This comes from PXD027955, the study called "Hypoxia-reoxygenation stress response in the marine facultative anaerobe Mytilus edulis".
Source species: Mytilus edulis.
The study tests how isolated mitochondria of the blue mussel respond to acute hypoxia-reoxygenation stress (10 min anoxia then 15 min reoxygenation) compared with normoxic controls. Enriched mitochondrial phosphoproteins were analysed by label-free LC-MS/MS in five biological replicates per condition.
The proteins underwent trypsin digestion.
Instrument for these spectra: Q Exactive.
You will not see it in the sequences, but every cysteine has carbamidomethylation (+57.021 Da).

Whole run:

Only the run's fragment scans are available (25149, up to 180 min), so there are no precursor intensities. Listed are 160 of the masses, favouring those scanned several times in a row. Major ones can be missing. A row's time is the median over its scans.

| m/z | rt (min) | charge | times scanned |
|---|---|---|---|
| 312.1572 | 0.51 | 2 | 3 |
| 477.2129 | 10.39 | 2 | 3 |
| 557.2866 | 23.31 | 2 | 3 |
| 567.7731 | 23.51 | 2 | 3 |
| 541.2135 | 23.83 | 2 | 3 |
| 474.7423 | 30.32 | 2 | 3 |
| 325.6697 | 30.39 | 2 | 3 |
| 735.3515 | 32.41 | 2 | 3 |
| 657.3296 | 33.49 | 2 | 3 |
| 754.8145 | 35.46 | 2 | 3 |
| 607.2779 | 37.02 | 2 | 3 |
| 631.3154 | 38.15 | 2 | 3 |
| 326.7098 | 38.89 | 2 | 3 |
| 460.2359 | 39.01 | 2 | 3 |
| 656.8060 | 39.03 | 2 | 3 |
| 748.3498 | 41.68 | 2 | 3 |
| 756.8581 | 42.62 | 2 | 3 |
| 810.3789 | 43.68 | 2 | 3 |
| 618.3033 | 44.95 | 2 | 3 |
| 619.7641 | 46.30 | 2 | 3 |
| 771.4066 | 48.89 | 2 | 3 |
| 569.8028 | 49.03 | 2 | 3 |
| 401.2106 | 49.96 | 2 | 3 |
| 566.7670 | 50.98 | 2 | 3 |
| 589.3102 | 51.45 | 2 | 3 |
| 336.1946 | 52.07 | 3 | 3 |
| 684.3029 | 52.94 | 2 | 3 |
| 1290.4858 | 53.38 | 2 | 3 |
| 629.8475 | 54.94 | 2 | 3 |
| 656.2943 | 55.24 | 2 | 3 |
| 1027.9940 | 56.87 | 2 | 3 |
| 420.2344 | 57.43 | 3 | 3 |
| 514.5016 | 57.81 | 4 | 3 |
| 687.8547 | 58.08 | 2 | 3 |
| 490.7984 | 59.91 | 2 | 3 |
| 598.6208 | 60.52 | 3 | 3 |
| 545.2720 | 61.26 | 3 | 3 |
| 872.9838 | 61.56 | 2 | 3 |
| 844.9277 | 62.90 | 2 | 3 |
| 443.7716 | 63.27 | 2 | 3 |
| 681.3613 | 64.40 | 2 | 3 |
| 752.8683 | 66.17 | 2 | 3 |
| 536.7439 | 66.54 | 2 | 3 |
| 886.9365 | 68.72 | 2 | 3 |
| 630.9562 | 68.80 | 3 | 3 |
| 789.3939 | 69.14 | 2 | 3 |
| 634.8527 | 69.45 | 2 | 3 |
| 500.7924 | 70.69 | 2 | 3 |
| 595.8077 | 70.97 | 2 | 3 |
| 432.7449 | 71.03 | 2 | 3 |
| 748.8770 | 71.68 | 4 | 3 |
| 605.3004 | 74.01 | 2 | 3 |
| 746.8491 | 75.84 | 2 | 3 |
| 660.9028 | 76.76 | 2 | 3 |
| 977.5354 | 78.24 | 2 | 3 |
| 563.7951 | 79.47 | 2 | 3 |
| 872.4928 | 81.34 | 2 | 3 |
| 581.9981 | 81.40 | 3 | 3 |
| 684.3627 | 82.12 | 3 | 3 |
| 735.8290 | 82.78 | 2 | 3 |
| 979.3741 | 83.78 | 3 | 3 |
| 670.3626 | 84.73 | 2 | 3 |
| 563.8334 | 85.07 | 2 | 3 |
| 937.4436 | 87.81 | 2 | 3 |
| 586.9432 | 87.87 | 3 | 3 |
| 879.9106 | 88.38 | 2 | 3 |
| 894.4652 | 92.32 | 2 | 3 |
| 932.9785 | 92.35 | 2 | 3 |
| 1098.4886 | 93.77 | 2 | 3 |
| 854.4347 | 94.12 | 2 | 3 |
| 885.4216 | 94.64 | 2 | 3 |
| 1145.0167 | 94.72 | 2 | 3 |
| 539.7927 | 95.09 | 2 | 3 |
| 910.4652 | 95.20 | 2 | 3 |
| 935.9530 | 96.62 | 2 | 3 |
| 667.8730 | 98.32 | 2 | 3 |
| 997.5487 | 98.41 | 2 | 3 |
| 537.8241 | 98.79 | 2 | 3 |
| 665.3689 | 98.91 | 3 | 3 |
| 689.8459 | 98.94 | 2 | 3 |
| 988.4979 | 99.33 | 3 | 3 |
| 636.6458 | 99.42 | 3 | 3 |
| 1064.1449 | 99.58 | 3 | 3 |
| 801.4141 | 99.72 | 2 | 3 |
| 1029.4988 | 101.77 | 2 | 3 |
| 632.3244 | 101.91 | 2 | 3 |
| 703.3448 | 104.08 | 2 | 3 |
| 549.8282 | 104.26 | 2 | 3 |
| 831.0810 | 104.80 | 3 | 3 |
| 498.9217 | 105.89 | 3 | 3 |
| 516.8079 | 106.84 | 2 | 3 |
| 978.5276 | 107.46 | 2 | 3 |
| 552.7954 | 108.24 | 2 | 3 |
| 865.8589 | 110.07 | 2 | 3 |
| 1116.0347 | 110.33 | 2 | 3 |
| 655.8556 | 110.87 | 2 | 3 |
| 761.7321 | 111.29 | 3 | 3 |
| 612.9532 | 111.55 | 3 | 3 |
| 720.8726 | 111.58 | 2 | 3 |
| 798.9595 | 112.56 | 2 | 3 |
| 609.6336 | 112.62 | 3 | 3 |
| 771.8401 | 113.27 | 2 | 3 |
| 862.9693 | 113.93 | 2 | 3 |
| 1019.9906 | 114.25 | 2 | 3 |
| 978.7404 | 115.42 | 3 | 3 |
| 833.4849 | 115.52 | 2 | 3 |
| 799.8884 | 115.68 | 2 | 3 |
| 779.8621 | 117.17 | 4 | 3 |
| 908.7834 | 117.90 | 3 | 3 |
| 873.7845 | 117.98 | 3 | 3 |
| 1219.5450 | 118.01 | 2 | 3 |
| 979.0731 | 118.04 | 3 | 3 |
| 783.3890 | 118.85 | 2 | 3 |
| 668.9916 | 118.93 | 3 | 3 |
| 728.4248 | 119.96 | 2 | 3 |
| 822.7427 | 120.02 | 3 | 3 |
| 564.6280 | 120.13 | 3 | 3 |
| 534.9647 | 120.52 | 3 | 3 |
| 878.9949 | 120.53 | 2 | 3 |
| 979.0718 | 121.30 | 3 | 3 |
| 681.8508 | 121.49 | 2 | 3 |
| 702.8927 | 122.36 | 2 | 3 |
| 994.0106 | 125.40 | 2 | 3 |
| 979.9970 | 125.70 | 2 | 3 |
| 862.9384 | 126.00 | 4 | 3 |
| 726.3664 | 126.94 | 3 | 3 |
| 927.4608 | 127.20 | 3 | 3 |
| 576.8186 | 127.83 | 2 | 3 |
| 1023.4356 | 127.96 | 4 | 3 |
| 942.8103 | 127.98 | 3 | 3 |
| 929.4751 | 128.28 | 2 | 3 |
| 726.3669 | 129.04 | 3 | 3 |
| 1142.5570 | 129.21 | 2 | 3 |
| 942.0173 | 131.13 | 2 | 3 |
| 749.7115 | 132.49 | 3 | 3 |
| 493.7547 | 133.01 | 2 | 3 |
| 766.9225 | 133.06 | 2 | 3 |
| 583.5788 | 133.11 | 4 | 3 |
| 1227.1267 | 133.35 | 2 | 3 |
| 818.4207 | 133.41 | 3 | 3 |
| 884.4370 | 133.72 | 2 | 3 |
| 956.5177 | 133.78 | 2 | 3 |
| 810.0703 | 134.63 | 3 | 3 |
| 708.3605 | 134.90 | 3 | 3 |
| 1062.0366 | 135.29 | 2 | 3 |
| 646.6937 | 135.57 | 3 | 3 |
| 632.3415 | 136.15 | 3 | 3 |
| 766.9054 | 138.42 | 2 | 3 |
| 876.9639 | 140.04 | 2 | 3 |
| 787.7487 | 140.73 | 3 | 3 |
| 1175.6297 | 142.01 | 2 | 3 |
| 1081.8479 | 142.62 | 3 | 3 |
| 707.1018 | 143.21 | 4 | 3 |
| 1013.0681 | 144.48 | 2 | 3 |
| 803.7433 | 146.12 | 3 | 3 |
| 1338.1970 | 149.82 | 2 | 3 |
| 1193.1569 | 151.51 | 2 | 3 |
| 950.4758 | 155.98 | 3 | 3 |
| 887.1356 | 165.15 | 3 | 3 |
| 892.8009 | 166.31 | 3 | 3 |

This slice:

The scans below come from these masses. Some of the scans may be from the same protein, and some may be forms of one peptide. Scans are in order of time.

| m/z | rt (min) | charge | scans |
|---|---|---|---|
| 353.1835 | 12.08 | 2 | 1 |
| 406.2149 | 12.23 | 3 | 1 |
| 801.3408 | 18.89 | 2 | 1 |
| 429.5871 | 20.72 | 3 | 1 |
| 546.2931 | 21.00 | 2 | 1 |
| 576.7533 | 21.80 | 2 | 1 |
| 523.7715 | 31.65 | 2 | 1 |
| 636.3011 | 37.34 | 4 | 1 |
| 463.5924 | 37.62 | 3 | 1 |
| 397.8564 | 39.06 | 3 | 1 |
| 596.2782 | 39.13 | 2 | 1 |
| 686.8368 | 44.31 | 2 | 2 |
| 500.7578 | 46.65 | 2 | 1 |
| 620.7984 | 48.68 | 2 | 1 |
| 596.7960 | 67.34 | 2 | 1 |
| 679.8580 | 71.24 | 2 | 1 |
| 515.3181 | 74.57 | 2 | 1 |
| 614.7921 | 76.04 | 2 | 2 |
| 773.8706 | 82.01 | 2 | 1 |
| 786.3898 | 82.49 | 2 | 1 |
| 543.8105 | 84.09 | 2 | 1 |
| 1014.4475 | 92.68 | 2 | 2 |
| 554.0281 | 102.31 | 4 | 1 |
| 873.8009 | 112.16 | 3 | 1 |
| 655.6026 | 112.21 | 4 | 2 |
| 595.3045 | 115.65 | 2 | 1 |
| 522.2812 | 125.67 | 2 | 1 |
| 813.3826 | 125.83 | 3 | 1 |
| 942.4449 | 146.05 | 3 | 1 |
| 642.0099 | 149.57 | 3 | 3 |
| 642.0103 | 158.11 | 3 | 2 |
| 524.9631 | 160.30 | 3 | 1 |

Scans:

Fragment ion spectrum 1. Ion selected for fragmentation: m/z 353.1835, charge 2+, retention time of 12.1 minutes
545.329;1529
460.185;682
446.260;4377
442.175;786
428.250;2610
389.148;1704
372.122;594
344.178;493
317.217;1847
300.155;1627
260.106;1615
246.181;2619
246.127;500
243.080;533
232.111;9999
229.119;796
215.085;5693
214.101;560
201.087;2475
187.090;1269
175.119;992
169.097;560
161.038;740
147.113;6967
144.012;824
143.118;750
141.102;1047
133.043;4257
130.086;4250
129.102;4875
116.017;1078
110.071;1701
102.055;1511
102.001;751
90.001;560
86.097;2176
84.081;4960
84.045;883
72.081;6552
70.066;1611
Best match: AMGEAVK
P(correct): 95%
Source protein: 10-formyltetrahydrofolate dehydrogenase (MEDL_29283, A0A8S3S4L6)
Peak assignments: 72.08 -> immonium V | 84.05 -> immonium E-H2O | 84.08 -> immonium K-NH3 | 102.06 -> immonium E | 129.10 -> y1-H2O | 130.09 -> y1-NH3 | 147.11 -> y1 | 201.09 -> internal EA | 232.11 -> a3 | 246.18 -> y2 | 260.11 -> b3 | 300.16 -> internal EAV | 317.22 -> y3 | 344.18 -> precursor-H2O++ | 389.15 -> b4 | 428.25 -> y4-H2O | 442.18 -> b5-H2O | 446.26 -> y4 | 460.19 -> b5

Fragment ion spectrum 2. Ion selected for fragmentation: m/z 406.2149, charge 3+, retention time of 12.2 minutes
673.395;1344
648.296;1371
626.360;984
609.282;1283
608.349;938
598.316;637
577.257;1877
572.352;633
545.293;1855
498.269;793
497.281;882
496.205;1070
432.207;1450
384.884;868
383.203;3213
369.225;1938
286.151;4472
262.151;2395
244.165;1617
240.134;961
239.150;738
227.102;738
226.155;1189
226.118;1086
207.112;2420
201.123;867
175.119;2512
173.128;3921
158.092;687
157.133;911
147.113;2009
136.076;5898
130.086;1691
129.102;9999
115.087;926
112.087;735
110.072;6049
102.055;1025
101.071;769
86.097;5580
Best match: REPPKIDM(+15.99)SK
P(correct): 99%
Source protein: LRP chaperone MESD,LDLR chaperone boca (MEDL_36422, A0A8S3SQF4)
Peak assignments: 86.10 -> immonium L/I | 102.06 -> immonium E | 112.09 -> immonium R-NH3 | 129.10 -> y1-H2O | 130.09 -> y1-NH3 | 147.11 -> y1 | 286.15 -> b2 | 383.20 -> b3 | 384.88 -> precursor-CH4SO+++ | 432.21 -> y4-CH4SO | 496.21 -> y4 | 545.29 -> y5-CH4SO | 608.35 -> b5

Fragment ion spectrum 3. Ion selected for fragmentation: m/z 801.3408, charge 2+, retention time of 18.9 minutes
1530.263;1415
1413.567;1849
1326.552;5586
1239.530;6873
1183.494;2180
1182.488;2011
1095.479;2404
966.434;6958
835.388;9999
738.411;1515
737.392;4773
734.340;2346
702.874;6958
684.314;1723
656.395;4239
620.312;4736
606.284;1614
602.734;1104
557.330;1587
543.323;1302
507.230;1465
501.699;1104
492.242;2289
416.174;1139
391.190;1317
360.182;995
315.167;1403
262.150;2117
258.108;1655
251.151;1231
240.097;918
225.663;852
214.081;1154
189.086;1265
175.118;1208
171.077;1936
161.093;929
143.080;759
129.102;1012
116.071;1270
Best match: STSSGSEMTQNTESR
P(correct): 99%
Source protein: Thromboxane A2 receptor (MEDL_58262, A0A8S3UJI7)
Peak assignments: 161.09 -> a2 | 171.08 -> b2-H2O | 175.12 -> y1 | 189.09 -> b2 | 258.11 -> b3-H2O | 262.15 -> y2 | 391.19 -> y3 | 492.24 -> y4 | 606.28 -> y5 | 734.34 -> y6 | 835.39 -> y7 | 966.43 -> y8 | 1095.48 -> y9 | 1182.49 -> y10 | 1183.49 -> y10 M+1 | 1239.53 -> y11 | 1326.55 -> y12 | 1413.57 -> y13

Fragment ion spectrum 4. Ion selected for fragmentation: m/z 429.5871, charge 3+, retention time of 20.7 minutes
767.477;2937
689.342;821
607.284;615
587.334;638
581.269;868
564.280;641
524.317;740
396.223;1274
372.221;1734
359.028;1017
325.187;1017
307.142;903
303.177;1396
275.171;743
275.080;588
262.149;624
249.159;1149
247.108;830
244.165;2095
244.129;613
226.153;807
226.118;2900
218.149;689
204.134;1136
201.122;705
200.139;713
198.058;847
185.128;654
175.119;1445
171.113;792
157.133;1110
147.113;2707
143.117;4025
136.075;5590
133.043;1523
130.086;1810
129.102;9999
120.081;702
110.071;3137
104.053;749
Best match: LYDKPQVAKPK
P(correct): 90%
Source protein: dolichyl-diphosphooligosaccharide--protein glycotransferase (MEDL_23348, A0A8S3RIK5)
Peak assignments: 129.10 -> y1-H2O | 130.09 -> y1-NH3 | 136.08 -> immonium Y | 147.11 -> y1 | 226.15 -> y2-H2O | 244.17 -> y2 | 249.16 -> a2 | 325.19 -> internal PQV | 396.22 -> internal PQVA | 524.32 -> internal PQVAK | 587.33 -> y10++ | 767.48 -> y7

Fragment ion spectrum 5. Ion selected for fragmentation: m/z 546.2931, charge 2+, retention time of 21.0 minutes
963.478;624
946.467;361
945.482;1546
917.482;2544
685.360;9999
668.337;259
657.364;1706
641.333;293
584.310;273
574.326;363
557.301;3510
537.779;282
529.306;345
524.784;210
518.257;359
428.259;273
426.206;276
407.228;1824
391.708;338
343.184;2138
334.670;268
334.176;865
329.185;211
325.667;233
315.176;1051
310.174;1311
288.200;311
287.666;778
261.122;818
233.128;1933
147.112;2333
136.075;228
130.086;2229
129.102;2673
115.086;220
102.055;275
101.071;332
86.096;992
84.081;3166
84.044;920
Best match: TGRLEQPYK
P(correct): 99%
Source protein: ADP/ATP translocase (MEDL_43957, A0A8S3TBB4)
Peak assignments: 84.04 -> immonium E-H2O | 84.08 -> immonium K-NH3 | 86.10 -> immonium L/I | 101.07 -> immonium Q | 102.06 -> immonium E | 129.10 -> y1-H2O | 130.09 -> y1-NH3 | 136.08 -> immonium Y | 147.11 -> y1 | 233.13 -> internal PY-CO | 261.12 -> internal PY | 310.17 -> y2 | 315.18 -> b3 | 334.18 -> b6-H2O++ | 334.67 -> b6-NH3++ | 343.18 -> b6++ | 391.71 -> b7++ | 407.23 -> y3 | 428.26 -> b4 | 518.26 -> y4-NH3 | 529.31 -> a5 | 537.78 -> precursor-NH3++ | 557.30 -> b5 | 657.36 -> a6 | 668.34 -> b6-NH3 | 685.36 -> b6 | 917.48 -> a8 | 945.48 -> b8

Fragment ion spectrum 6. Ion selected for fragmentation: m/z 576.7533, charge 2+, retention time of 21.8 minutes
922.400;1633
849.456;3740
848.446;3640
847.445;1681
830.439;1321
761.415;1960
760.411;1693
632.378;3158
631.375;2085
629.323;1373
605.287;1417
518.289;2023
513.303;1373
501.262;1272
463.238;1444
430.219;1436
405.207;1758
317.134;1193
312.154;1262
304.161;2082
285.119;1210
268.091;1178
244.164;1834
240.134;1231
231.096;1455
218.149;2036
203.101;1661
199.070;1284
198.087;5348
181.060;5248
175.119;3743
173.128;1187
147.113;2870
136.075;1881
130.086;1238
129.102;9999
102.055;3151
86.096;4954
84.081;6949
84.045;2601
Best match: TETTDVSDER
P(correct): 90%
Source protein: Thromboxane A2 receptor (MEDL_58262, A0A8S3UJI7)
Peak assignments: 84.05 -> immonium E-H2O | 102.06 -> immonium E | 175.12 -> y1 | 203.10 -> a2 | 231.10 -> b2 | 304.16 -> y2 | 605.29 -> y5 | 922.40 -> y8

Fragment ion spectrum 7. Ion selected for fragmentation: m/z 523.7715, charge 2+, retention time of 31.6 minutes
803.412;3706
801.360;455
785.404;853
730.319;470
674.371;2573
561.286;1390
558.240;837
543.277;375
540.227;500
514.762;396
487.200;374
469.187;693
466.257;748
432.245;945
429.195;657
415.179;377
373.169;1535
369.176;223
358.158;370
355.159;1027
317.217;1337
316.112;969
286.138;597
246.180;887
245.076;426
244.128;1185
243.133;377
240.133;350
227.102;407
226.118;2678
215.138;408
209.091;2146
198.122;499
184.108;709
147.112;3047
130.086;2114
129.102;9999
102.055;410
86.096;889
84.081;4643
Best match: SGVELDELGK
P(correct): 98%
Source protein: DZIP3-like HEPN domain-containing protein (MEDL_67951, A0A8S3VFU4)
Peak assignments: 84.08 -> immonium K-NH3 | 86.10 -> immonium L/I | 102.06 -> immonium E | 129.10 -> y1-H2O | 130.09 -> y1-NH3 | 147.11 -> y1 | 215.14 -> internal EL-CO | 226.12 -> b3-H2O | 243.13 -> internal EL | 244.13 -> b3 | 245.08 -> internal DE | 286.14 -> internal GVE | 317.22 -> y3 | 355.16 -> b4-H2O | 358.16 -> internal ELD | 373.17 -> b4 | 415.18 -> internal DELG | 487.20 -> internal ELDE | 514.76 -> precursor-H2O++ | 543.28 -> y5-H2O | 561.29 -> y5 | 674.37 -> y6 | 730.32 -> b7 | 785.40 -> y7-H2O | 803.41 -> y7

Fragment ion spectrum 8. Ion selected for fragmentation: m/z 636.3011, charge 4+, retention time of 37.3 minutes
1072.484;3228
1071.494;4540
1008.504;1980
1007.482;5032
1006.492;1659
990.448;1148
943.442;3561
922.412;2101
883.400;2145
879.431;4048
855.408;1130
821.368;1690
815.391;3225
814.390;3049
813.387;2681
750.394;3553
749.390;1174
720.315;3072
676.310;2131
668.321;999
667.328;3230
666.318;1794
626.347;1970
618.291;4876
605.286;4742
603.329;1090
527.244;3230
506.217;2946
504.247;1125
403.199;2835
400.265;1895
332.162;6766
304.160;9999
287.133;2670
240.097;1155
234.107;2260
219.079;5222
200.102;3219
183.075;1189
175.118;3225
Best match: KTETTDVSDERKPMTTDVSDER selected as M+2
P(correct): 90%
Source protein: Thromboxane A2 receptor (MEDL_58262, A0A8S3UJI7)
Peak assignments: 175.12 -> y1 | 287.13 -> y2-NH3 | 304.16 -> y2 | 506.22 -> y4 | 605.29 -> y5 | 676.31 -> b6 | 720.32 -> y6 | 821.37 -> y7 | 883.40 -> y15++ | 922.41 -> y8 | 990.45 -> y17++

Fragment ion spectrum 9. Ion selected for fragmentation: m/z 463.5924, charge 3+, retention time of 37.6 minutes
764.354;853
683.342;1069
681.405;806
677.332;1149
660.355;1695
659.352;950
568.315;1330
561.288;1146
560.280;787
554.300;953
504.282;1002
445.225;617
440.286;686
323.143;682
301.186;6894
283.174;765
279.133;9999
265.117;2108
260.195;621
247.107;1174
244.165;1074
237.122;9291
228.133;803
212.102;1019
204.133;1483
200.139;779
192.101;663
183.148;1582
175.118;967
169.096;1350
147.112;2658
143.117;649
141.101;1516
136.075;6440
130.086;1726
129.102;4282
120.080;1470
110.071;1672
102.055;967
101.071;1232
Best match: APLPNSQLANHVK
P(correct): 90%
Source protein: MTX (MEDL_23871, A0A8S3RNG1)
Peak assignments: 101.07 -> immonium Q | 110.07 -> immonium H | 129.10 -> y1-H2O | 130.09 -> y1-NH3 | 141.10 -> a2 | 147.11 -> y1 | 169.10 -> b2 | 554.30 -> y10++ | 568.32 -> y5 | 681.41 -> y6

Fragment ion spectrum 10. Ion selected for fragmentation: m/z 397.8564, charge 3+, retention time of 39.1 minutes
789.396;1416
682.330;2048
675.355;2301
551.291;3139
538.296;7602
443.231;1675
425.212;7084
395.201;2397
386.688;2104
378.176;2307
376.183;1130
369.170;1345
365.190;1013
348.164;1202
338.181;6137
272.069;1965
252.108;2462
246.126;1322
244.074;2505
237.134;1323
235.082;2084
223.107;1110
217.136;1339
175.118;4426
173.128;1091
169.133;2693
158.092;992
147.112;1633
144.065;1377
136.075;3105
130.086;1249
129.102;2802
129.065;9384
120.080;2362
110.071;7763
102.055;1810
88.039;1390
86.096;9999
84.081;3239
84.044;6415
Best match: ECLNHLSYR
P(correct): 99%
Source protein: MTX (MEDL_23871, A0A8S3RNG1)
Peak assignments: 84.04 -> immonium E-H2O | 86.10 -> immonium L/I | 102.06 -> a1 | 110.07 -> immonium H | 136.08 -> immonium Y | 158.09 -> y1-NH3 | 175.12 -> y1 | 252.11 -> internal NH | 272.07 -> b2-H2O | 338.18 -> y2 | 365.19 -> internal LNH | 386.69 -> y6-NH3++ | 395.20 -> y6++ | 425.21 -> y3 | 443.23 -> y7-NH3++ | 538.30 -> y4 | 675.36 -> y5 | 789.40 -> y6

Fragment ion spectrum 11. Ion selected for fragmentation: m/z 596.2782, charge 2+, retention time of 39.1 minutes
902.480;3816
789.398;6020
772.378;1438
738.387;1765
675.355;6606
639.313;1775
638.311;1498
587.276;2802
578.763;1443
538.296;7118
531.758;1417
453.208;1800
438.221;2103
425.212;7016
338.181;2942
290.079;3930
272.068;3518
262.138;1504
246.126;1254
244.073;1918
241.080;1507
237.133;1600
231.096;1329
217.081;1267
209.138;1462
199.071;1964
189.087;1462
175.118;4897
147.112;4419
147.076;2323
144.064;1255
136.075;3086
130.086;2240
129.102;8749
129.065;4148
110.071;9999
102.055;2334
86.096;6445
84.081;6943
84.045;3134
Same neutral mass as scan 10, in a different charge state and at about the same time. The peaks in common include that scan's y1, y2, y3, y4, y5 and y6.
Best match: ECLNHLSYR
P(correct): 90%
Source protein: MTX (MEDL_23871, A0A8S3RNG1)
Peak assignments: 84.05 -> immonium E-H2O | 86.10 -> immonium L/I | 102.06 -> a1 | 110.07 -> immonium H | 136.08 -> immonium Y | 175.12 -> y1 | 272.07 -> b2-H2O | 290.08 -> b2 | 338.18 -> y2 | 425.21 -> y3 | 531.76 -> y8++ | 538.30 -> y4 | 587.28 -> precursor-H2O++ | 675.36 -> y5 | 772.38 -> y6-NH3 | 789.40 -> y6 | 902.48 -> y7

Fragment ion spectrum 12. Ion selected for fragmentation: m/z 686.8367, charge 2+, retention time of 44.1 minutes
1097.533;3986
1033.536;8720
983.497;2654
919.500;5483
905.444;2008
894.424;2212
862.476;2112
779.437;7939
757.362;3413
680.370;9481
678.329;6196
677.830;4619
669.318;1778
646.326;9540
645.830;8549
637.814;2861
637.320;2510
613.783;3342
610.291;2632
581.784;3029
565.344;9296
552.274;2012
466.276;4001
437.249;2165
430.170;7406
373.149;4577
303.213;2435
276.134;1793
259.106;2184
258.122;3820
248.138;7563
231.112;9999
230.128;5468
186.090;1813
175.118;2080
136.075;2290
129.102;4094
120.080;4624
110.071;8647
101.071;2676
Best match: QFNGM(+15.99)VDVYRK
P(correct): 99%
Source protein: ADP/ATP translocase (MEDL_43957, A0A8S3TBB4)
Peak assignments: 101.07 -> a1 | 120.08 -> immonium F | 129.10 -> y1-H2O | 136.08 -> immonium Y | 248.14 -> a2 | 258.12 -> b2-H2O | 259.11 -> b2-NH3 | 276.13 -> b2 | 303.21 -> y2 | 373.15 -> b3-NH3 | 430.17 -> b4-NH3 | 466.28 -> y3 | 565.34 -> y4 | 613.78 -> b10++ | 677.83 -> precursor-H2O++ | 678.33 -> precursor-NH3++ | 680.37 -> y5 | 779.44 -> y6 | 862.48 -> y7-CH4SO | 919.50 -> y8-CH4SO | 983.50 -> y8 | 1033.54 -> y9-CH4SO | 1097.53 -> y9

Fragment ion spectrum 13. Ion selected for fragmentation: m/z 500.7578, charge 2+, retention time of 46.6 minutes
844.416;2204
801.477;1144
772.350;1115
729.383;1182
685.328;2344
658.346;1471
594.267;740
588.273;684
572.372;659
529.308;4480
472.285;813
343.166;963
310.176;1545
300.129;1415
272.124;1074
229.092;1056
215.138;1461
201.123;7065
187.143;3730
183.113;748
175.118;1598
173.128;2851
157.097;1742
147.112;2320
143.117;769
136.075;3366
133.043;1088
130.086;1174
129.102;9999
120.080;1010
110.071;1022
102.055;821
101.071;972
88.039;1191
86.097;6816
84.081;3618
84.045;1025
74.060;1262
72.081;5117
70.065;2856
Best match: GVDAEGPLSR
P(correct): 99%
Source protein: ADAM10 (MEDL_12928, A0A8S3QN57)
Peak assignments: 70.07 -> immonium P | 72.08 -> immonium V | 84.05 -> immonium E-H2O | 86.10 -> immonium L/I | 88.04 -> immonium D | 102.06 -> immonium E | 129.10 -> a2 | 157.10 -> b2 | 173.13 -> internal LS-CO | 175.12 -> y1 | 183.11 -> internal LS-H2O | 201.12 -> internal LS | 272.12 -> b3 | 343.17 -> b4 | 472.29 -> y4 | 529.31 -> y5 | 658.35 -> y6 | 729.38 -> y7 | 844.42 -> y8

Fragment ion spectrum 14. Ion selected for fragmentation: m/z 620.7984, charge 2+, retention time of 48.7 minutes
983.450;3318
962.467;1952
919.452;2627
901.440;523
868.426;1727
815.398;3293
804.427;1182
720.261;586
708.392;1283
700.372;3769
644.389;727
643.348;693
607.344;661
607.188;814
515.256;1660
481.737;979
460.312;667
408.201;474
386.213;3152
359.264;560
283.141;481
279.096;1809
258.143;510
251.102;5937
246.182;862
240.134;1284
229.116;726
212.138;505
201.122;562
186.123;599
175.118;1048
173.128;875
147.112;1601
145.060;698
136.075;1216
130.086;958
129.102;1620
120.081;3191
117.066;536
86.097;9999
Best match: GSIDCTM(+15.99)TIVK
P(correct): 99%
Source protein: ADP/ATP translocase (MEDL_43957, A0A8S3TBB4)
Peak assignments: 86.10 -> immonium L/I | 117.07 -> a2 | 129.10 -> y1-H2O | 130.09 -> y1-NH3 | 145.06 -> b2 | 147.11 -> y1 | 240.13 -> b3-H2O | 246.18 -> y2 | 258.14 -> b3 | 359.26 -> y3 | 460.31 -> y4 | 607.34 -> y5 | 708.39 -> y6 | 804.43 -> y7-CH4SO | 868.43 -> y7 | 919.45 -> y8-CH4SO | 983.45 -> y8

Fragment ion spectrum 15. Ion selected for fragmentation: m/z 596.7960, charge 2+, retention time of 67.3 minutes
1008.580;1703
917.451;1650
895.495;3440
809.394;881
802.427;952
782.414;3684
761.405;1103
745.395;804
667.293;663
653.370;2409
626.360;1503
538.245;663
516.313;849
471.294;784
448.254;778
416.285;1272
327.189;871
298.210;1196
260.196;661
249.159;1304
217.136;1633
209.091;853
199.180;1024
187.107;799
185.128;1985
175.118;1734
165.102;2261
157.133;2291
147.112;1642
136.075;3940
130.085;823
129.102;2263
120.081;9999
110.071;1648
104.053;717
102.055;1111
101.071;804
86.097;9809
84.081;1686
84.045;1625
Best match: FQDGDVDGVIK
P(correct): 99%
Source protein: 10-formyltetrahydrofolate dehydrogenase (MEDL_29283, A0A8S3S4L6)
Peak assignments: 84.05 -> immonium Q-NH3 | 84.08 -> immonium K-NH3 | 86.10 -> immonium L/I | 101.07 -> immonium Q | 120.08 -> immonium F | 129.10 -> y1-H2O | 130.09 -> y1-NH3 | 147.11 -> y1 | 260.20 -> y2 | 416.29 -> y4 | 802.43 -> y8 | 917.45 -> y9
Likely interfering peptide: ALIIEHELVR (2+, m/z 596.86): 175.12 -> y1 | 185.13 -> b2 | 298.21 -> b3 | 516.31 -> y4 | 653.37 -> y5 | 782.41 -> y6 | 895.50 -> y7 | 1008.58 -> y8

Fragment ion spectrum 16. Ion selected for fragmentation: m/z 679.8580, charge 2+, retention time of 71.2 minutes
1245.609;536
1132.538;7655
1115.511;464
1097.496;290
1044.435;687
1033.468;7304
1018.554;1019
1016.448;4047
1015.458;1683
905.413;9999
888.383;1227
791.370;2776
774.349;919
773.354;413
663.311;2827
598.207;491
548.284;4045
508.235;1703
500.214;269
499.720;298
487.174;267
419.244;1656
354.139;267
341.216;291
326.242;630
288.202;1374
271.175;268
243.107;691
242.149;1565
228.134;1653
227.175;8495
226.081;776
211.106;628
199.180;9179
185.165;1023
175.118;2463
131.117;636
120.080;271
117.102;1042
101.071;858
Best match: LLVQNQDEMLR
P(correct): 99%
Source protein: ADP/ATP translocase (MEDL_43957, A0A8S3TBB4)
Peak assignments: 101.07 -> immonium Q | 175.12 -> y1 | 199.18 -> a2 | 227.18 -> b2 | 228.13 -> internal VQ | 243.11 -> internal QN | 271.18 -> y2-NH3 | 288.20 -> y2 | 326.24 -> b3 | 341.22 -> internal LVQ | 419.24 -> y3 | 487.17 -> internal NQDE | 508.24 -> y8-H2O++ | 548.28 -> y4 | 663.31 -> y5 | 773.35 -> y6-H2O | 774.35 -> y6-NH3 | 791.37 -> y6 | 888.38 -> y7-NH3 | 905.41 -> y7 | 1015.46 -> y8-H2O | 1016.45 -> y8-NH3 | 1033.47 -> y8 | 1115.51 -> y9-NH3 | 1132.54 -> y9

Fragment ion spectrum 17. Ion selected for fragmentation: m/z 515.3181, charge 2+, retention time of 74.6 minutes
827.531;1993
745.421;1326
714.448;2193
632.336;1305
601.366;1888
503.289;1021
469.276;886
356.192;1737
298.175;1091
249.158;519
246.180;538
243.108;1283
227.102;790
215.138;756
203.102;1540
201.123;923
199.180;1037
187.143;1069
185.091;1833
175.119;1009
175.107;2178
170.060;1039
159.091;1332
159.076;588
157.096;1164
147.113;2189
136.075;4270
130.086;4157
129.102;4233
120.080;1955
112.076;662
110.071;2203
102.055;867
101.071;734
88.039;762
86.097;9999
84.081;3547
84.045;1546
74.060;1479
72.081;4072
Best match: TTLINQLVK
P(correct): 99%
Source protein: G domain-containing protein (MEDL_53622, A0A8S3U699)
Peak assignments: 72.08 -> immonium V | 74.06 -> a1 | 84.05 -> immonium Q-NH3 | 84.08 -> immonium K-NH3 | 86.10 -> immonium L/I | 101.07 -> immonium Q | 129.10 -> y1-H2O | 130.09 -> y1-NH3 | 147.11 -> y1 | 175.11 -> a2 | 185.09 -> b2-H2O | 187.14 -> internal TL-CO | 203.10 -> b2 | 215.14 -> internal TL | 243.11 -> internal NQ | 246.18 -> y2 | 298.18 -> b3-H2O | 356.19 -> internal INQ | 469.28 -> internal LINQ | 601.37 -> y5 | 714.45 -> y6 | 827.53 -> y7

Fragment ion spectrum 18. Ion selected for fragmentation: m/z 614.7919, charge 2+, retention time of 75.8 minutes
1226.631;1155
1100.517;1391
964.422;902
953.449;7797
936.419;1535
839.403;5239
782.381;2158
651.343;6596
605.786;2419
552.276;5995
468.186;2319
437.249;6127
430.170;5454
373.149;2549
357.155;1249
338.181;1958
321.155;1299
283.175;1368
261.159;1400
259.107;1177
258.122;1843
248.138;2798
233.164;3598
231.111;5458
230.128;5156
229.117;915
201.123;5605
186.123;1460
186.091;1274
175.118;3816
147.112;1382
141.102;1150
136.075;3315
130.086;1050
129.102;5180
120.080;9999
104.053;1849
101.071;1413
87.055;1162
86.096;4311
Best match: QFNGMVDVYR
P(correct): 99%
Source protein: ADP/ATP translocase (MEDL_43957, A0A8S3TBB4)
Peak assignments: 87.06 -> immonium N | 101.07 -> a1 | 104.05 -> immonium M | 120.08 -> immonium F | 136.08 -> immonium Y | 175.12 -> y1 | 248.14 -> a2 | 258.12 -> b2-H2O | 259.11 -> b2-NH3 | 321.16 -> y2-NH3 | 338.18 -> y2 | 373.15 -> b3-NH3 | 430.17 -> b4-NH3 | 437.25 -> y3 | 552.28 -> y4 | 605.79 -> precursor-H2O++ | 651.34 -> y5 | 782.38 -> y6 | 839.40 -> y7 | 936.42 -> y8-NH3 | 953.45 -> y8 | 1100.52 -> y9

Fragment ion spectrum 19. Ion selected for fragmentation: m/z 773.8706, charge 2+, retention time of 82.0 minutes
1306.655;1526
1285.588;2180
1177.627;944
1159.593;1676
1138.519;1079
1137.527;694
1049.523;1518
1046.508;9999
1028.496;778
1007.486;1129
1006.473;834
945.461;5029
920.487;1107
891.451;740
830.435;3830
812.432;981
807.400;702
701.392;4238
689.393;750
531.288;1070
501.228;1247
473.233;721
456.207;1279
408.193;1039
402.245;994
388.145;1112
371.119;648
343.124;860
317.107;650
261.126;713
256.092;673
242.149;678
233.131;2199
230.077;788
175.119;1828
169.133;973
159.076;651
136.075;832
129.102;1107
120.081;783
Best match: ASDNLTDEGLENLR
P(correct): 99%
Source protein: RRAGC_D (MEDL_632, A0A8S3PP47)
Peak assignments: 159.08 -> b2 | 175.12 -> y1 | 230.08 -> internal DN | 256.09 -> b3-H2O | 317.11 -> internal SDN | 371.12 -> b4-NH3 | 388.15 -> b4 | 402.25 -> y3 | 473.23 -> y8++ | 501.23 -> b5 | 531.29 -> y4 | 701.39 -> y6 | 830.44 -> y7 | 945.46 -> y8 | 1028.50 -> y9-H2O | 1046.51 -> y9 | 1159.59 -> y10
Likely interfering peptide: IQEKELEQVFER (2+, m/z 774.40): 242.15 -> b2 | 807.40 -> y6 | 920.49 -> y7 | 1049.52 -> y8 | 1306.66 -> y10

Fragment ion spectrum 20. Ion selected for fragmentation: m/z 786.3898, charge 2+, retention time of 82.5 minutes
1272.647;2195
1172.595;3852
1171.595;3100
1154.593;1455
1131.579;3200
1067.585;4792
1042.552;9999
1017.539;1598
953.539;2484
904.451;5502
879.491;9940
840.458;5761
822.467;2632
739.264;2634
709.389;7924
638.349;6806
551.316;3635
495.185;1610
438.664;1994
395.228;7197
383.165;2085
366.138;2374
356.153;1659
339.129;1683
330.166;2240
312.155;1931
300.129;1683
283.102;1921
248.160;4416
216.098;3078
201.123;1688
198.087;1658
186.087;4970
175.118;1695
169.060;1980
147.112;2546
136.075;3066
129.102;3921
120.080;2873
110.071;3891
Best match: ANNTEYGLASGVFTK
P(correct): 99%
Source protein: 10-formyltetrahydrofolate dehydrogenase (MEDL_29283, A0A8S3S4L6)
Peak assignments: 120.08 -> immonium F | 129.10 -> y1-H2O | 136.08 -> immonium Y | 147.11 -> y1 | 169.06 -> b2-NH3 | 186.09 -> b2 | 198.09 -> internal NT-H2O | 216.10 -> internal NT | 248.16 -> y2 | 283.10 -> b3-NH3 | 300.13 -> b3 | 383.17 -> b4-H2O | 395.23 -> y3 | 551.32 -> y5 | 638.35 -> y6 | 709.39 -> y7 | 822.47 -> y8 | 879.49 -> y9 | 1042.55 -> y10 | 1171.60 -> y11 | 1172.60 -> y11 M+1 | 1272.65 -> y12

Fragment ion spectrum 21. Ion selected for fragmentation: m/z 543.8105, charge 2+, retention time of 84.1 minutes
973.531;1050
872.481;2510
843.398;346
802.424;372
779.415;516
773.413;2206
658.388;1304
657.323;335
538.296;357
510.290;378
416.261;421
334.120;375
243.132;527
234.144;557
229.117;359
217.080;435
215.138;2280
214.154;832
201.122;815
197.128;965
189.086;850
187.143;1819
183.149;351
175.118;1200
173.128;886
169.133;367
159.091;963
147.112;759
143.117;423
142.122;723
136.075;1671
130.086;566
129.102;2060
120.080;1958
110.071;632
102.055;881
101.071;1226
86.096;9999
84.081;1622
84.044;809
Best match: ITVDIEQLR
P(correct): 99%
Source protein: Protein ecdysoneless homolog (MEDL_34335, A0A8S3SJ86)
Peak assignments: 84.04 -> immonium E-H2O | 86.10 -> immonium L/I | 101.07 -> immonium Q | 102.06 -> immonium E | 173.13 -> internal TV-CO | 175.12 -> y1 | 187.14 -> a2 | 197.13 -> b2-H2O | 201.12 -> internal TV | 215.14 -> b2 | 229.12 -> internal DI | 243.13 -> internal IE | 416.26 -> y3 | 658.39 -> y5 | 773.41 -> y6 | 872.48 -> y7 | 973.53 -> y8

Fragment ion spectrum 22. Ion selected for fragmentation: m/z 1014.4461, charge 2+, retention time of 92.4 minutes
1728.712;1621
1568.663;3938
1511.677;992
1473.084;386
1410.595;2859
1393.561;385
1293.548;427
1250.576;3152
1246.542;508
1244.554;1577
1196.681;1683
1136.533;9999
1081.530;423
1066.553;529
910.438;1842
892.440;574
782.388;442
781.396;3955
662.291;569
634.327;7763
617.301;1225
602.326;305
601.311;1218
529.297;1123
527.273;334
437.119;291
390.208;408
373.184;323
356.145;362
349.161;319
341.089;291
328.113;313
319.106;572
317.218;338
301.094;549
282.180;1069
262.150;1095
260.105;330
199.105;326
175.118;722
Best match: ISVCGTCNPEEFPFQSR
P(correct): 99%
Source protein: asparagine--tRNA ligase (MEDL_65889, A0A8S3VAZ9)
Peak assignments: 175.12 -> y1 | 260.11 -> internal VC | 262.15 -> y2 | 282.18 -> b3-H2O | 301.09 -> internal CGT-H2O | 319.11 -> internal CGT | 356.15 -> internal PEE | 373.18 -> y3-NH3 | 390.21 -> y3 | 617.30 -> y5-NH3 | 634.33 -> y5 | 781.40 -> y6 | 910.44 -> y7 | 1136.53 -> y9 | 1250.58 -> y10 | 1410.60 -> y11 | 1568.66 -> y13 | 1728.71 -> y14

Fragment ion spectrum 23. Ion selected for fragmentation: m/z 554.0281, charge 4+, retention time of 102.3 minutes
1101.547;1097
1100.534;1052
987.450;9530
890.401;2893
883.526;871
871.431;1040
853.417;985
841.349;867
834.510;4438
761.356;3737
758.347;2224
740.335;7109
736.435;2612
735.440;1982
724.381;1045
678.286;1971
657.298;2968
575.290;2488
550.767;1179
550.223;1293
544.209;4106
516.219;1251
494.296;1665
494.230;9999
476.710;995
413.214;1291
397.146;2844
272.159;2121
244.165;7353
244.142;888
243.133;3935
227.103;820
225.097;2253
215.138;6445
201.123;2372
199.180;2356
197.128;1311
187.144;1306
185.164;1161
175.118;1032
Best match: SHGDFLTIIELPEGEHQYK
P(correct): 99%
Source protein: 5'-AMP-activated protein kinase subunit beta-1 (MEDL_69227, A0A8S3VSW5)
Peak assignments: 187.14 -> internal LT-CO | 197.13 -> internal LT-H2O | 215.14 -> internal LT | 225.10 -> b2 | 227.10 -> internal PE | 243.13 -> internal IE | 397.15 -> b4 | 494.23 -> y8++ | 516.22 -> a5 | 544.21 -> b5 | 550.22 -> internal PEGEH | 550.77 -> y9++ | 575.29 -> y4 | 657.30 -> b6 | 678.29 -> internal PEGEHQ | 740.34 -> b7-H2O | 758.35 -> b7 | 761.36 -> y6 | 853.42 -> b8-H2O | 871.43 -> b8 | 890.40 -> y7 | 987.45 -> y8 | 1100.53 -> y9 | 1101.55 -> y9 M+1

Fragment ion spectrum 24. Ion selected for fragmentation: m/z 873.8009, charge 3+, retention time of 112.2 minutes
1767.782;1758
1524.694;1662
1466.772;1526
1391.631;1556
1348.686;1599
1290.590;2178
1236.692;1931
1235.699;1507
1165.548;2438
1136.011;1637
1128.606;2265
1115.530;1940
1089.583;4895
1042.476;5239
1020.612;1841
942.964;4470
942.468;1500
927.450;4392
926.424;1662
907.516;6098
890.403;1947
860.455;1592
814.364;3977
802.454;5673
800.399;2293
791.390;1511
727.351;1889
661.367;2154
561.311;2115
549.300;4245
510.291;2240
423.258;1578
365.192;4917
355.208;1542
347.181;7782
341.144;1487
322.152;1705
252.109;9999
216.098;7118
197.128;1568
Best match: HNLPVLQHGSATESQLGNILSYLK
P(correct): 90%
Source protein: MTX (MEDL_23871, A0A8S3RNG1)
Peak assignments: 197.13 -> internal PV | 216.10 -> internal SQ | 252.11 -> b2 | 347.18 -> b3-H2O | 365.19 -> b3 | 423.26 -> y3 | 510.29 -> y4 | 561.31 -> b5 | 727.35 -> b14-H2O++ | 791.39 -> b15-H2O++ | 800.40 -> b15++ | 802.45 -> b7 | 907.52 -> y8 | 942.47 -> b18++ | 1020.61 -> y9 | 1235.70 -> y11 | 1236.69 -> y11 M+1

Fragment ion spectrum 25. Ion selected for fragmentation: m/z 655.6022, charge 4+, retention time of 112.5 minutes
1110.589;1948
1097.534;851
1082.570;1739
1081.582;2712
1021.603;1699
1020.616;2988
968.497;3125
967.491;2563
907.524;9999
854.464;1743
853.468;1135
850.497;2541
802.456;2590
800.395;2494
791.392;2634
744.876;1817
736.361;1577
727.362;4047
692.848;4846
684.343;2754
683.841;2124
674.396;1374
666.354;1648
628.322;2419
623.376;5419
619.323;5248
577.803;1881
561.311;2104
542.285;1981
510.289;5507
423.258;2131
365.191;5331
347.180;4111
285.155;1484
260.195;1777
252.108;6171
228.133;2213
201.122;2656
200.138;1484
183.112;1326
Same neutral mass as scan 24, at another charge and at about the same time. Shared peaks include that scan's b3, b5, b7, b15++, y3, y4, y8 and y9.
Best match: HNLPVLQHGSATESQLGNILSYLK
P(correct): 99%
Source protein: MTX (MEDL_23871, A0A8S3RNG1)
Peak assignments: 183.11 -> internal LS-H2O | 200.14 -> internal NL-CO | 201.12 -> internal LS | 228.13 -> internal NL | 252.11 -> b2 | 260.20 -> y2 | 285.16 -> internal LGN | 347.18 -> b3-H2O | 365.19 -> b3 | 423.26 -> y3 | 510.29 -> y4 | 542.29 -> b10++ | 561.31 -> b5 | 577.80 -> b11++ | 619.32 -> b12-H2O++ | 623.38 -> y5 | 628.32 -> b12++ | 674.40 -> b6 | 683.84 -> b13-H2O++ | 684.34 -> b13-NH3++ | 692.85 -> b13++ | 727.36 -> b14-H2O++ | 736.36 -> b14++ | 791.39 -> b15-H2O++ | 800.40 -> b15++ | 802.46 -> b7 | 850.50 -> y7 | 907.52 -> y8 | 1020.62 -> y9

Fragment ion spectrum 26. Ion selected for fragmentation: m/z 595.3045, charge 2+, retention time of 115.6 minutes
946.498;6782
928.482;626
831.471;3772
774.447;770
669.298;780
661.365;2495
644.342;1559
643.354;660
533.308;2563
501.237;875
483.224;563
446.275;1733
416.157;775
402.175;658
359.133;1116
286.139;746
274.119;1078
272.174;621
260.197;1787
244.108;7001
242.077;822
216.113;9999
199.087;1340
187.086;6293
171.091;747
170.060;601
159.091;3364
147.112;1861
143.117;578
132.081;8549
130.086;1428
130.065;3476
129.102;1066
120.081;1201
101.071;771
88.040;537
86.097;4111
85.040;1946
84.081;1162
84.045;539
Best match: GWDGIQSWLK
P(correct): 99%
Source protein: Tetraspanin (MEDL_59649, A0A8S3UZA6)
Peak assignments: 84.05 -> immonium Q-NH3 | 84.08 -> immonium K-NH3 | 86.10 -> immonium L/I | 88.04 -> immonium D | 101.07 -> immonium Q | 129.10 -> y1-H2O | 130.09 -> y1-NH3 | 147.11 -> y1 | 159.09 -> immonium W | 216.11 -> a2 | 244.11 -> b2 | 260.20 -> y2 | 274.12 -> internal SW | 286.14 -> internal DGI | 359.13 -> b3 | 402.18 -> internal QSW | 416.16 -> b4 | 446.28 -> y3 | 533.31 -> y4 | 643.35 -> y5-H2O | 644.34 -> y5-NH3 | 661.37 -> y5 | 774.45 -> y6 | 831.47 -> y7 | 928.48 -> y8-H2O | 946.50 -> y8

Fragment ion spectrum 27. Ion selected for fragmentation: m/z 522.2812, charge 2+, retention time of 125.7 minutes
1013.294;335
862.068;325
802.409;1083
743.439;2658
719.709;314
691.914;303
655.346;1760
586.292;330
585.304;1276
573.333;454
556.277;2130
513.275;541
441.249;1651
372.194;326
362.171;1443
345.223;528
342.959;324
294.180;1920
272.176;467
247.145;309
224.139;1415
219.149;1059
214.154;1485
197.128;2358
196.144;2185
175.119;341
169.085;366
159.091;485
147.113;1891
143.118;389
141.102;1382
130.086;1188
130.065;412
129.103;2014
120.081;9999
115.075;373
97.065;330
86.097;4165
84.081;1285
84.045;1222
Best match: QLFVDFFK
P(correct): 99%
Source protein: Alanine--tRNA ligase (MEDL_25291, A0A8S3RS37)
Peak assignments: 84.05 -> immonium Q-NH3 | 84.08 -> immonium K-NH3 | 86.10 -> immonium L/I | 120.08 -> immonium F | 129.10 -> y1-H2O | 130.09 -> y1-NH3 | 147.11 -> y1 | 214.15 -> a2 | 219.15 -> internal FV-CO | 224.14 -> b2-H2O | 247.15 -> internal FV | 294.18 -> y2 | 362.17 -> internal FVD | 372.19 -> b3-NH3 | 441.25 -> y3 | 513.28 -> precursor-H2O++ | 556.28 -> y4 | 585.30 -> b5-H2O | 586.29 -> b5-NH3 | 655.35 -> y5 | 802.41 -> y6

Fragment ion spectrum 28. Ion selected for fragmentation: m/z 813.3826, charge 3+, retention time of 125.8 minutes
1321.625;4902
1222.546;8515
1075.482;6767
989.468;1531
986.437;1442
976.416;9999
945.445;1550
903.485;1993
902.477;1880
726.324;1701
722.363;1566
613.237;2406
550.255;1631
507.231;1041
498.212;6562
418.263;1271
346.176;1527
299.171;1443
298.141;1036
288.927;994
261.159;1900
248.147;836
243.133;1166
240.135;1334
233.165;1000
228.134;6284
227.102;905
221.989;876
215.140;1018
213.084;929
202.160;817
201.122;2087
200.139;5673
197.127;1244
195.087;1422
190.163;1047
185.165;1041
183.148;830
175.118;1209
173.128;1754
Best match: NIASGGAAGAM(+15.99)SLVFVYSLDYCR
P(correct): 90%
Source protein: ADP/ATP translocase (MEDL_43957, A0A8S3TBB4)
Peak assignments: 173.13 -> internal SL-CO | 175.12 -> y1 | 200.14 -> a2 | 201.12 -> internal SL | 228.13 -> b2 | 299.17 -> b3 | 498.21 -> y3 | 613.24 -> y4 | 726.32 -> y5 | 976.42 -> y7 | 986.44 -> b12-H2O | 989.47 -> y18-H2O++ | 1075.48 -> y8 | 1222.55 -> y9 | 1321.63 -> y10

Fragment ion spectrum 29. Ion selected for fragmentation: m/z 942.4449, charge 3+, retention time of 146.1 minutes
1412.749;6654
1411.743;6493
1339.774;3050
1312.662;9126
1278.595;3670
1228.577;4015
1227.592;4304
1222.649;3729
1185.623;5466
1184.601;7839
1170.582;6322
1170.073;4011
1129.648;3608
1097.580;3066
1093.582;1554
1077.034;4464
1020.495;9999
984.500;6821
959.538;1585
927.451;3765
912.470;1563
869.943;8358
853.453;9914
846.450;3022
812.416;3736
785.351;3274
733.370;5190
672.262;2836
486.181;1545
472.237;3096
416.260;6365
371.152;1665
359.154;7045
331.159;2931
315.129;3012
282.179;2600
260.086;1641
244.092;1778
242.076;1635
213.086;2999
Best match: no confident match

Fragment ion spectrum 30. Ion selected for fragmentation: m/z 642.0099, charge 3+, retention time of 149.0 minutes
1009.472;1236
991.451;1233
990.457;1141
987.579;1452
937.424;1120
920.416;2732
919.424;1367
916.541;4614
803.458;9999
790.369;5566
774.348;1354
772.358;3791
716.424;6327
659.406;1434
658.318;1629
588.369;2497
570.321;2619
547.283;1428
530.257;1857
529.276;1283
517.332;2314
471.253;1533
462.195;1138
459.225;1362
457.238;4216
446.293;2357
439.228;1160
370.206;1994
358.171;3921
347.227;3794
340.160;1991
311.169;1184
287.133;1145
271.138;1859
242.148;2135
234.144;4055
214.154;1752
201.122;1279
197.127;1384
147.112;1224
Best match: QLSFAENFALSGAAAVISK
P(correct): 99%
Source protein: ADP/ATP translocase (MEDL_43957, A0A8S3TBB4)
Peak assignments: 147.11 -> y1 | 201.12 -> internal LS | 214.15 -> a2 | 234.14 -> y2 | 242.15 -> b2 | 271.14 -> internal GAAA | 287.13 -> internal SGAA | 311.17 -> b3-H2O | 347.23 -> y3 | 446.29 -> y4 | 459.23 -> b4-NH3 | 462.20 -> internal FAEN | 517.33 -> y5 | 529.28 -> b5-H2O | 530.26 -> b5-NH3 | 547.28 -> b5 | 588.37 -> y6 | 658.32 -> b6-H2O | 659.41 -> y7 | 716.42 -> y8 | 772.36 -> b7-H2O | 790.37 -> b7 | 803.46 -> y9 | 916.54 -> y10 | 919.42 -> b8-H2O | 920.42 -> b8-NH3 | 987.58 -> y11 | 990.46 -> b9-H2O | 991.45 -> b9-NH3

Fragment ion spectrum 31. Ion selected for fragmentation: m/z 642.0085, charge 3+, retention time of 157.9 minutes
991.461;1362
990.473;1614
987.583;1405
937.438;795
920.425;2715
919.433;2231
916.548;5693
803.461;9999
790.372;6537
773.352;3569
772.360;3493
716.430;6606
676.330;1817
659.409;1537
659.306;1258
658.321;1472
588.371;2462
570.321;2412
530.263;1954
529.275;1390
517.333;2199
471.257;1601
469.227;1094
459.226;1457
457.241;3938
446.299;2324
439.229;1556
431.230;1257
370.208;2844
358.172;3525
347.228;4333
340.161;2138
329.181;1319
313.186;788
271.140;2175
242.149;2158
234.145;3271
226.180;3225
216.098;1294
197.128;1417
Same precursor as scan 30, but 9 min later. Shared peaks include scan 30's y4, y5, y6, y7, y8, y9, y10 and y11.
Best match: QLSFAENFALSGAAAVISK
P(correct): 99%
Source protein: ADP/ATP translocase (MEDL_43957, A0A8S3TBB4)
Peak assignments: 216.10 -> internal SGA | 234.15 -> y2 | 242.15 -> b2 | 271.14 -> internal GAAA | 313.19 -> internal AAAV | 329.18 -> b3 | 347.23 -> y3 | 446.30 -> y4 | 459.23 -> b4-NH3 | 517.33 -> y5 | 529.28 -> b5-H2O | 530.26 -> b5-NH3 | 588.37 -> y6 | 658.32 -> b6-H2O | 659.31 -> b6-NH3 | 659.41 -> y7 | 676.33 -> b6 | 716.43 -> y8 | 772.36 -> b7-H2O | 773.35 -> b7-NH3 | 790.37 -> b7 | 803.46 -> y9 | 916.55 -> y10 | 919.43 -> b8-H2O | 937.44 -> b8 | 987.58 -> y11 | 990.47 -> b9-H2O

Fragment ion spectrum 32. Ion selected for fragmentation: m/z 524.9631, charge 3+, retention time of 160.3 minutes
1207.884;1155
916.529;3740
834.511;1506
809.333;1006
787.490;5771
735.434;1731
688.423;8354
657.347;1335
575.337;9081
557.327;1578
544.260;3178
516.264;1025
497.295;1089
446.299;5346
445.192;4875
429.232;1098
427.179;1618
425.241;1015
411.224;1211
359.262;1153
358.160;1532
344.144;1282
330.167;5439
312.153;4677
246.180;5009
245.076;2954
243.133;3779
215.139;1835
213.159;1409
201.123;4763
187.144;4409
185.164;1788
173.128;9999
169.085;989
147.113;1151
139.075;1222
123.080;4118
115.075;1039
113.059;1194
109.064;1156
Best match: SLEDVLEVIESLVK
P(correct): 99%
Source protein: asparagine--tRNA ligase (MEDL_65889, A0A8S3VAZ9)
Peak assignments: 147.11 -> y1 | 173.13 -> a2 | 185.16 -> internal VL-CO | 201.12 -> b2 | 213.16 -> internal VL | 215.14 -> y4-NH3++ | 243.13 -> internal LE | 245.08 -> internal ED | 246.18 -> y2 | 312.15 -> b3-H2O | 330.17 -> b3 | 344.14 -> internal EDV | 358.16 -> internal LED | 359.26 -> y3 | 427.18 -> b4-H2O | 429.23 -> internal VIES | 445.19 -> b4 | 446.30 -> y4 | 516.26 -> a5 | 544.26 -> b5 | 557.33 -> y5-H2O | 575.34 -> y5 | 657.35 -> b6 | 688.42 -> y6 | 787.49 -> y7 | 916.53 -> y8

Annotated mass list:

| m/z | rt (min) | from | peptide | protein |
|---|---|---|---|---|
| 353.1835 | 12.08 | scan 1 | AMGEAVK | 10-formyltetrahydrofolate dehydrogenase (A0A8S3S4L6) |
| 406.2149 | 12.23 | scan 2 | REPPKIDM(+15.99)SK | LRP chaperone MESD,LDLR chaperone boca (A0A8S3SQF4) |
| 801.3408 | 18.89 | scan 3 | STSSGSEMTQNTESR | Thromboxane A2 receptor (A0A8S3UJI7) |
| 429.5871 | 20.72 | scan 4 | LYDKPQVAKPK | dolichyl-diphosphooligosaccharide--protein glycotransferase (A0A8S3RIK5) |
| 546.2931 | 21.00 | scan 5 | TGRLEQPYK | ADP/ATP translocase (A0A8S3TBB4) |
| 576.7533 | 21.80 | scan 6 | TETTDVSDER | Thromboxane A2 receptor (A0A8S3UJI7) |
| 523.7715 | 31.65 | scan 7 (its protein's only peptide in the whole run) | SGVELDELGK | DZIP3-like HEPN domain-containing protein (A0A8S3VFU4) (rests on one peptide) |
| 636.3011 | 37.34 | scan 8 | KTETTDVSDERKPMTTDVSDER selected as M+2 | Thromboxane A2 receptor (A0A8S3UJI7) |
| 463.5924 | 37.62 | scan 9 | APLPNSQLANHVK | MTX (A0A8S3RNG1) |
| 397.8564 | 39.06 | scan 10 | ECLNHLSYR | MTX (A0A8S3RNG1) |
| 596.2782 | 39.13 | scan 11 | ECLNHLSYR | MTX (A0A8S3RNG1) |
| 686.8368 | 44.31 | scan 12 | QFNGM(+15.99)VDVYRK | ADP/ATP translocase (A0A8S3TBB4) |
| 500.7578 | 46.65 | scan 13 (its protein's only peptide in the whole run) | GVDAEGPLSR | ADAM10 (A0A8S3QN57) (rests on one peptide) |
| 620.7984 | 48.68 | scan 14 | GSIDCTM(+15.99)TIVK | ADP/ATP translocase (A0A8S3TBB4) |
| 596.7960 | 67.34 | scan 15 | FQDGDVDGVIK | 10-formyltetrahydrofolate dehydrogenase (A0A8S3S4L6) |
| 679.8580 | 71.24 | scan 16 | LLVQNQDEMLR | ADP/ATP translocase (A0A8S3TBB4) |
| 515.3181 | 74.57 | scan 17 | TTLINQLVK | G domain-containing protein (A0A8S3U699) |
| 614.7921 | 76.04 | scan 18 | QFNGMVDVYR | ADP/ATP translocase (A0A8S3TBB4) |
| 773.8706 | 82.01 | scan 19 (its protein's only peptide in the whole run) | ASDNLTDEGLENLR | RRAGC_D (A0A8S3PP47) (rests on one peptide) |
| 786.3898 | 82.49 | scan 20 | ANNTEYGLASGVFTK | 10-formyltetrahydrofolate dehydrogenase (A0A8S3S4L6) |
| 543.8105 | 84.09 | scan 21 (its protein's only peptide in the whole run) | ITVDIEQLR | Protein ecdysoneless homolog (A0A8S3SJ86) (rests on one peptide) |
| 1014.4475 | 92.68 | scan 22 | ISVCGTCNPEEFPFQSR | asparagine--tRNA ligase (A0A8S3VAZ9) |
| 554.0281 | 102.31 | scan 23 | SHGDFLTIIELPEGEHQYK | 5'-AMP-activated protein kinase subunit beta-1 (A0A8S3VSW5) |
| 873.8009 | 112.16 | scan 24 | HNLPVLQHGSATESQLGNILSYLK | MTX (A0A8S3RNG1) |
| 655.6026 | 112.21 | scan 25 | HNLPVLQHGSATESQLGNILSYLK | MTX (A0A8S3RNG1) |
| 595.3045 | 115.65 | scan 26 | GWDGIQSWLK | Tetraspanin (A0A8S3UZA6) |
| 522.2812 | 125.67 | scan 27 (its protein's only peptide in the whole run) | QLFVDFFK | Alanine--tRNA ligase (A0A8S3RS37) (rests on one peptide) |
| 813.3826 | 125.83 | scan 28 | NIASGGAAGAM(+15.99)SLVFVYSLDYCR | ADP/ATP translocase (A0A8S3TBB4) |
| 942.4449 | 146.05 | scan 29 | unassigned | - |
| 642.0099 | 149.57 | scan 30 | QLSFAENFALSGAAAVISK | ADP/ATP translocase (A0A8S3TBB4) |
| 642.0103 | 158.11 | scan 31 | QLSFAENFALSGAAAVISK | ADP/ATP translocase (A0A8S3TBB4) |
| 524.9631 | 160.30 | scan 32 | SLEDVLEVIESLVK | asparagine--tRNA ligase (A0A8S3VAZ9) |

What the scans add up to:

- Scans 1, 15 and 20: 3 peptides of 10-formyltetrahydrofolate dehydrogenase (MEDL_29283, A0A8S3S4L6). These scans cover residues 195-201, 745-755 and 757-771 of its 835 residues.
- Scans 3, 6 and 8: 3 peptides of Thromboxane A2 receptor (MEDL_58262, A0A8S3UJI7). These scans cover residues 362-376 and 395-416 of its 428 residues.
- Scans 5, 12, 14, 16, 18, 28, 30 and 31: 7 peptides of ADP/ATP translocase (MEDL_43957, A0A8S3TBB4). These scans cover residues 28-46, 57-76, 138-160, 177-187 and 273-283 of its 327 residues.
- Scans 9, 10, 11, 24 and 25: 3 peptides of MTX (MEDL_23871, A0A8S3RNG1). These scans cover residues 56-79, 179-187 and 216-228 of its 286 residues.
- Scans 22 and 32: 2 peptides of asparagine--tRNA ligase (MEDL_65889, A0A8S3VAZ9). These scans cover residues 114-130 and 278-291 of its 403 residues.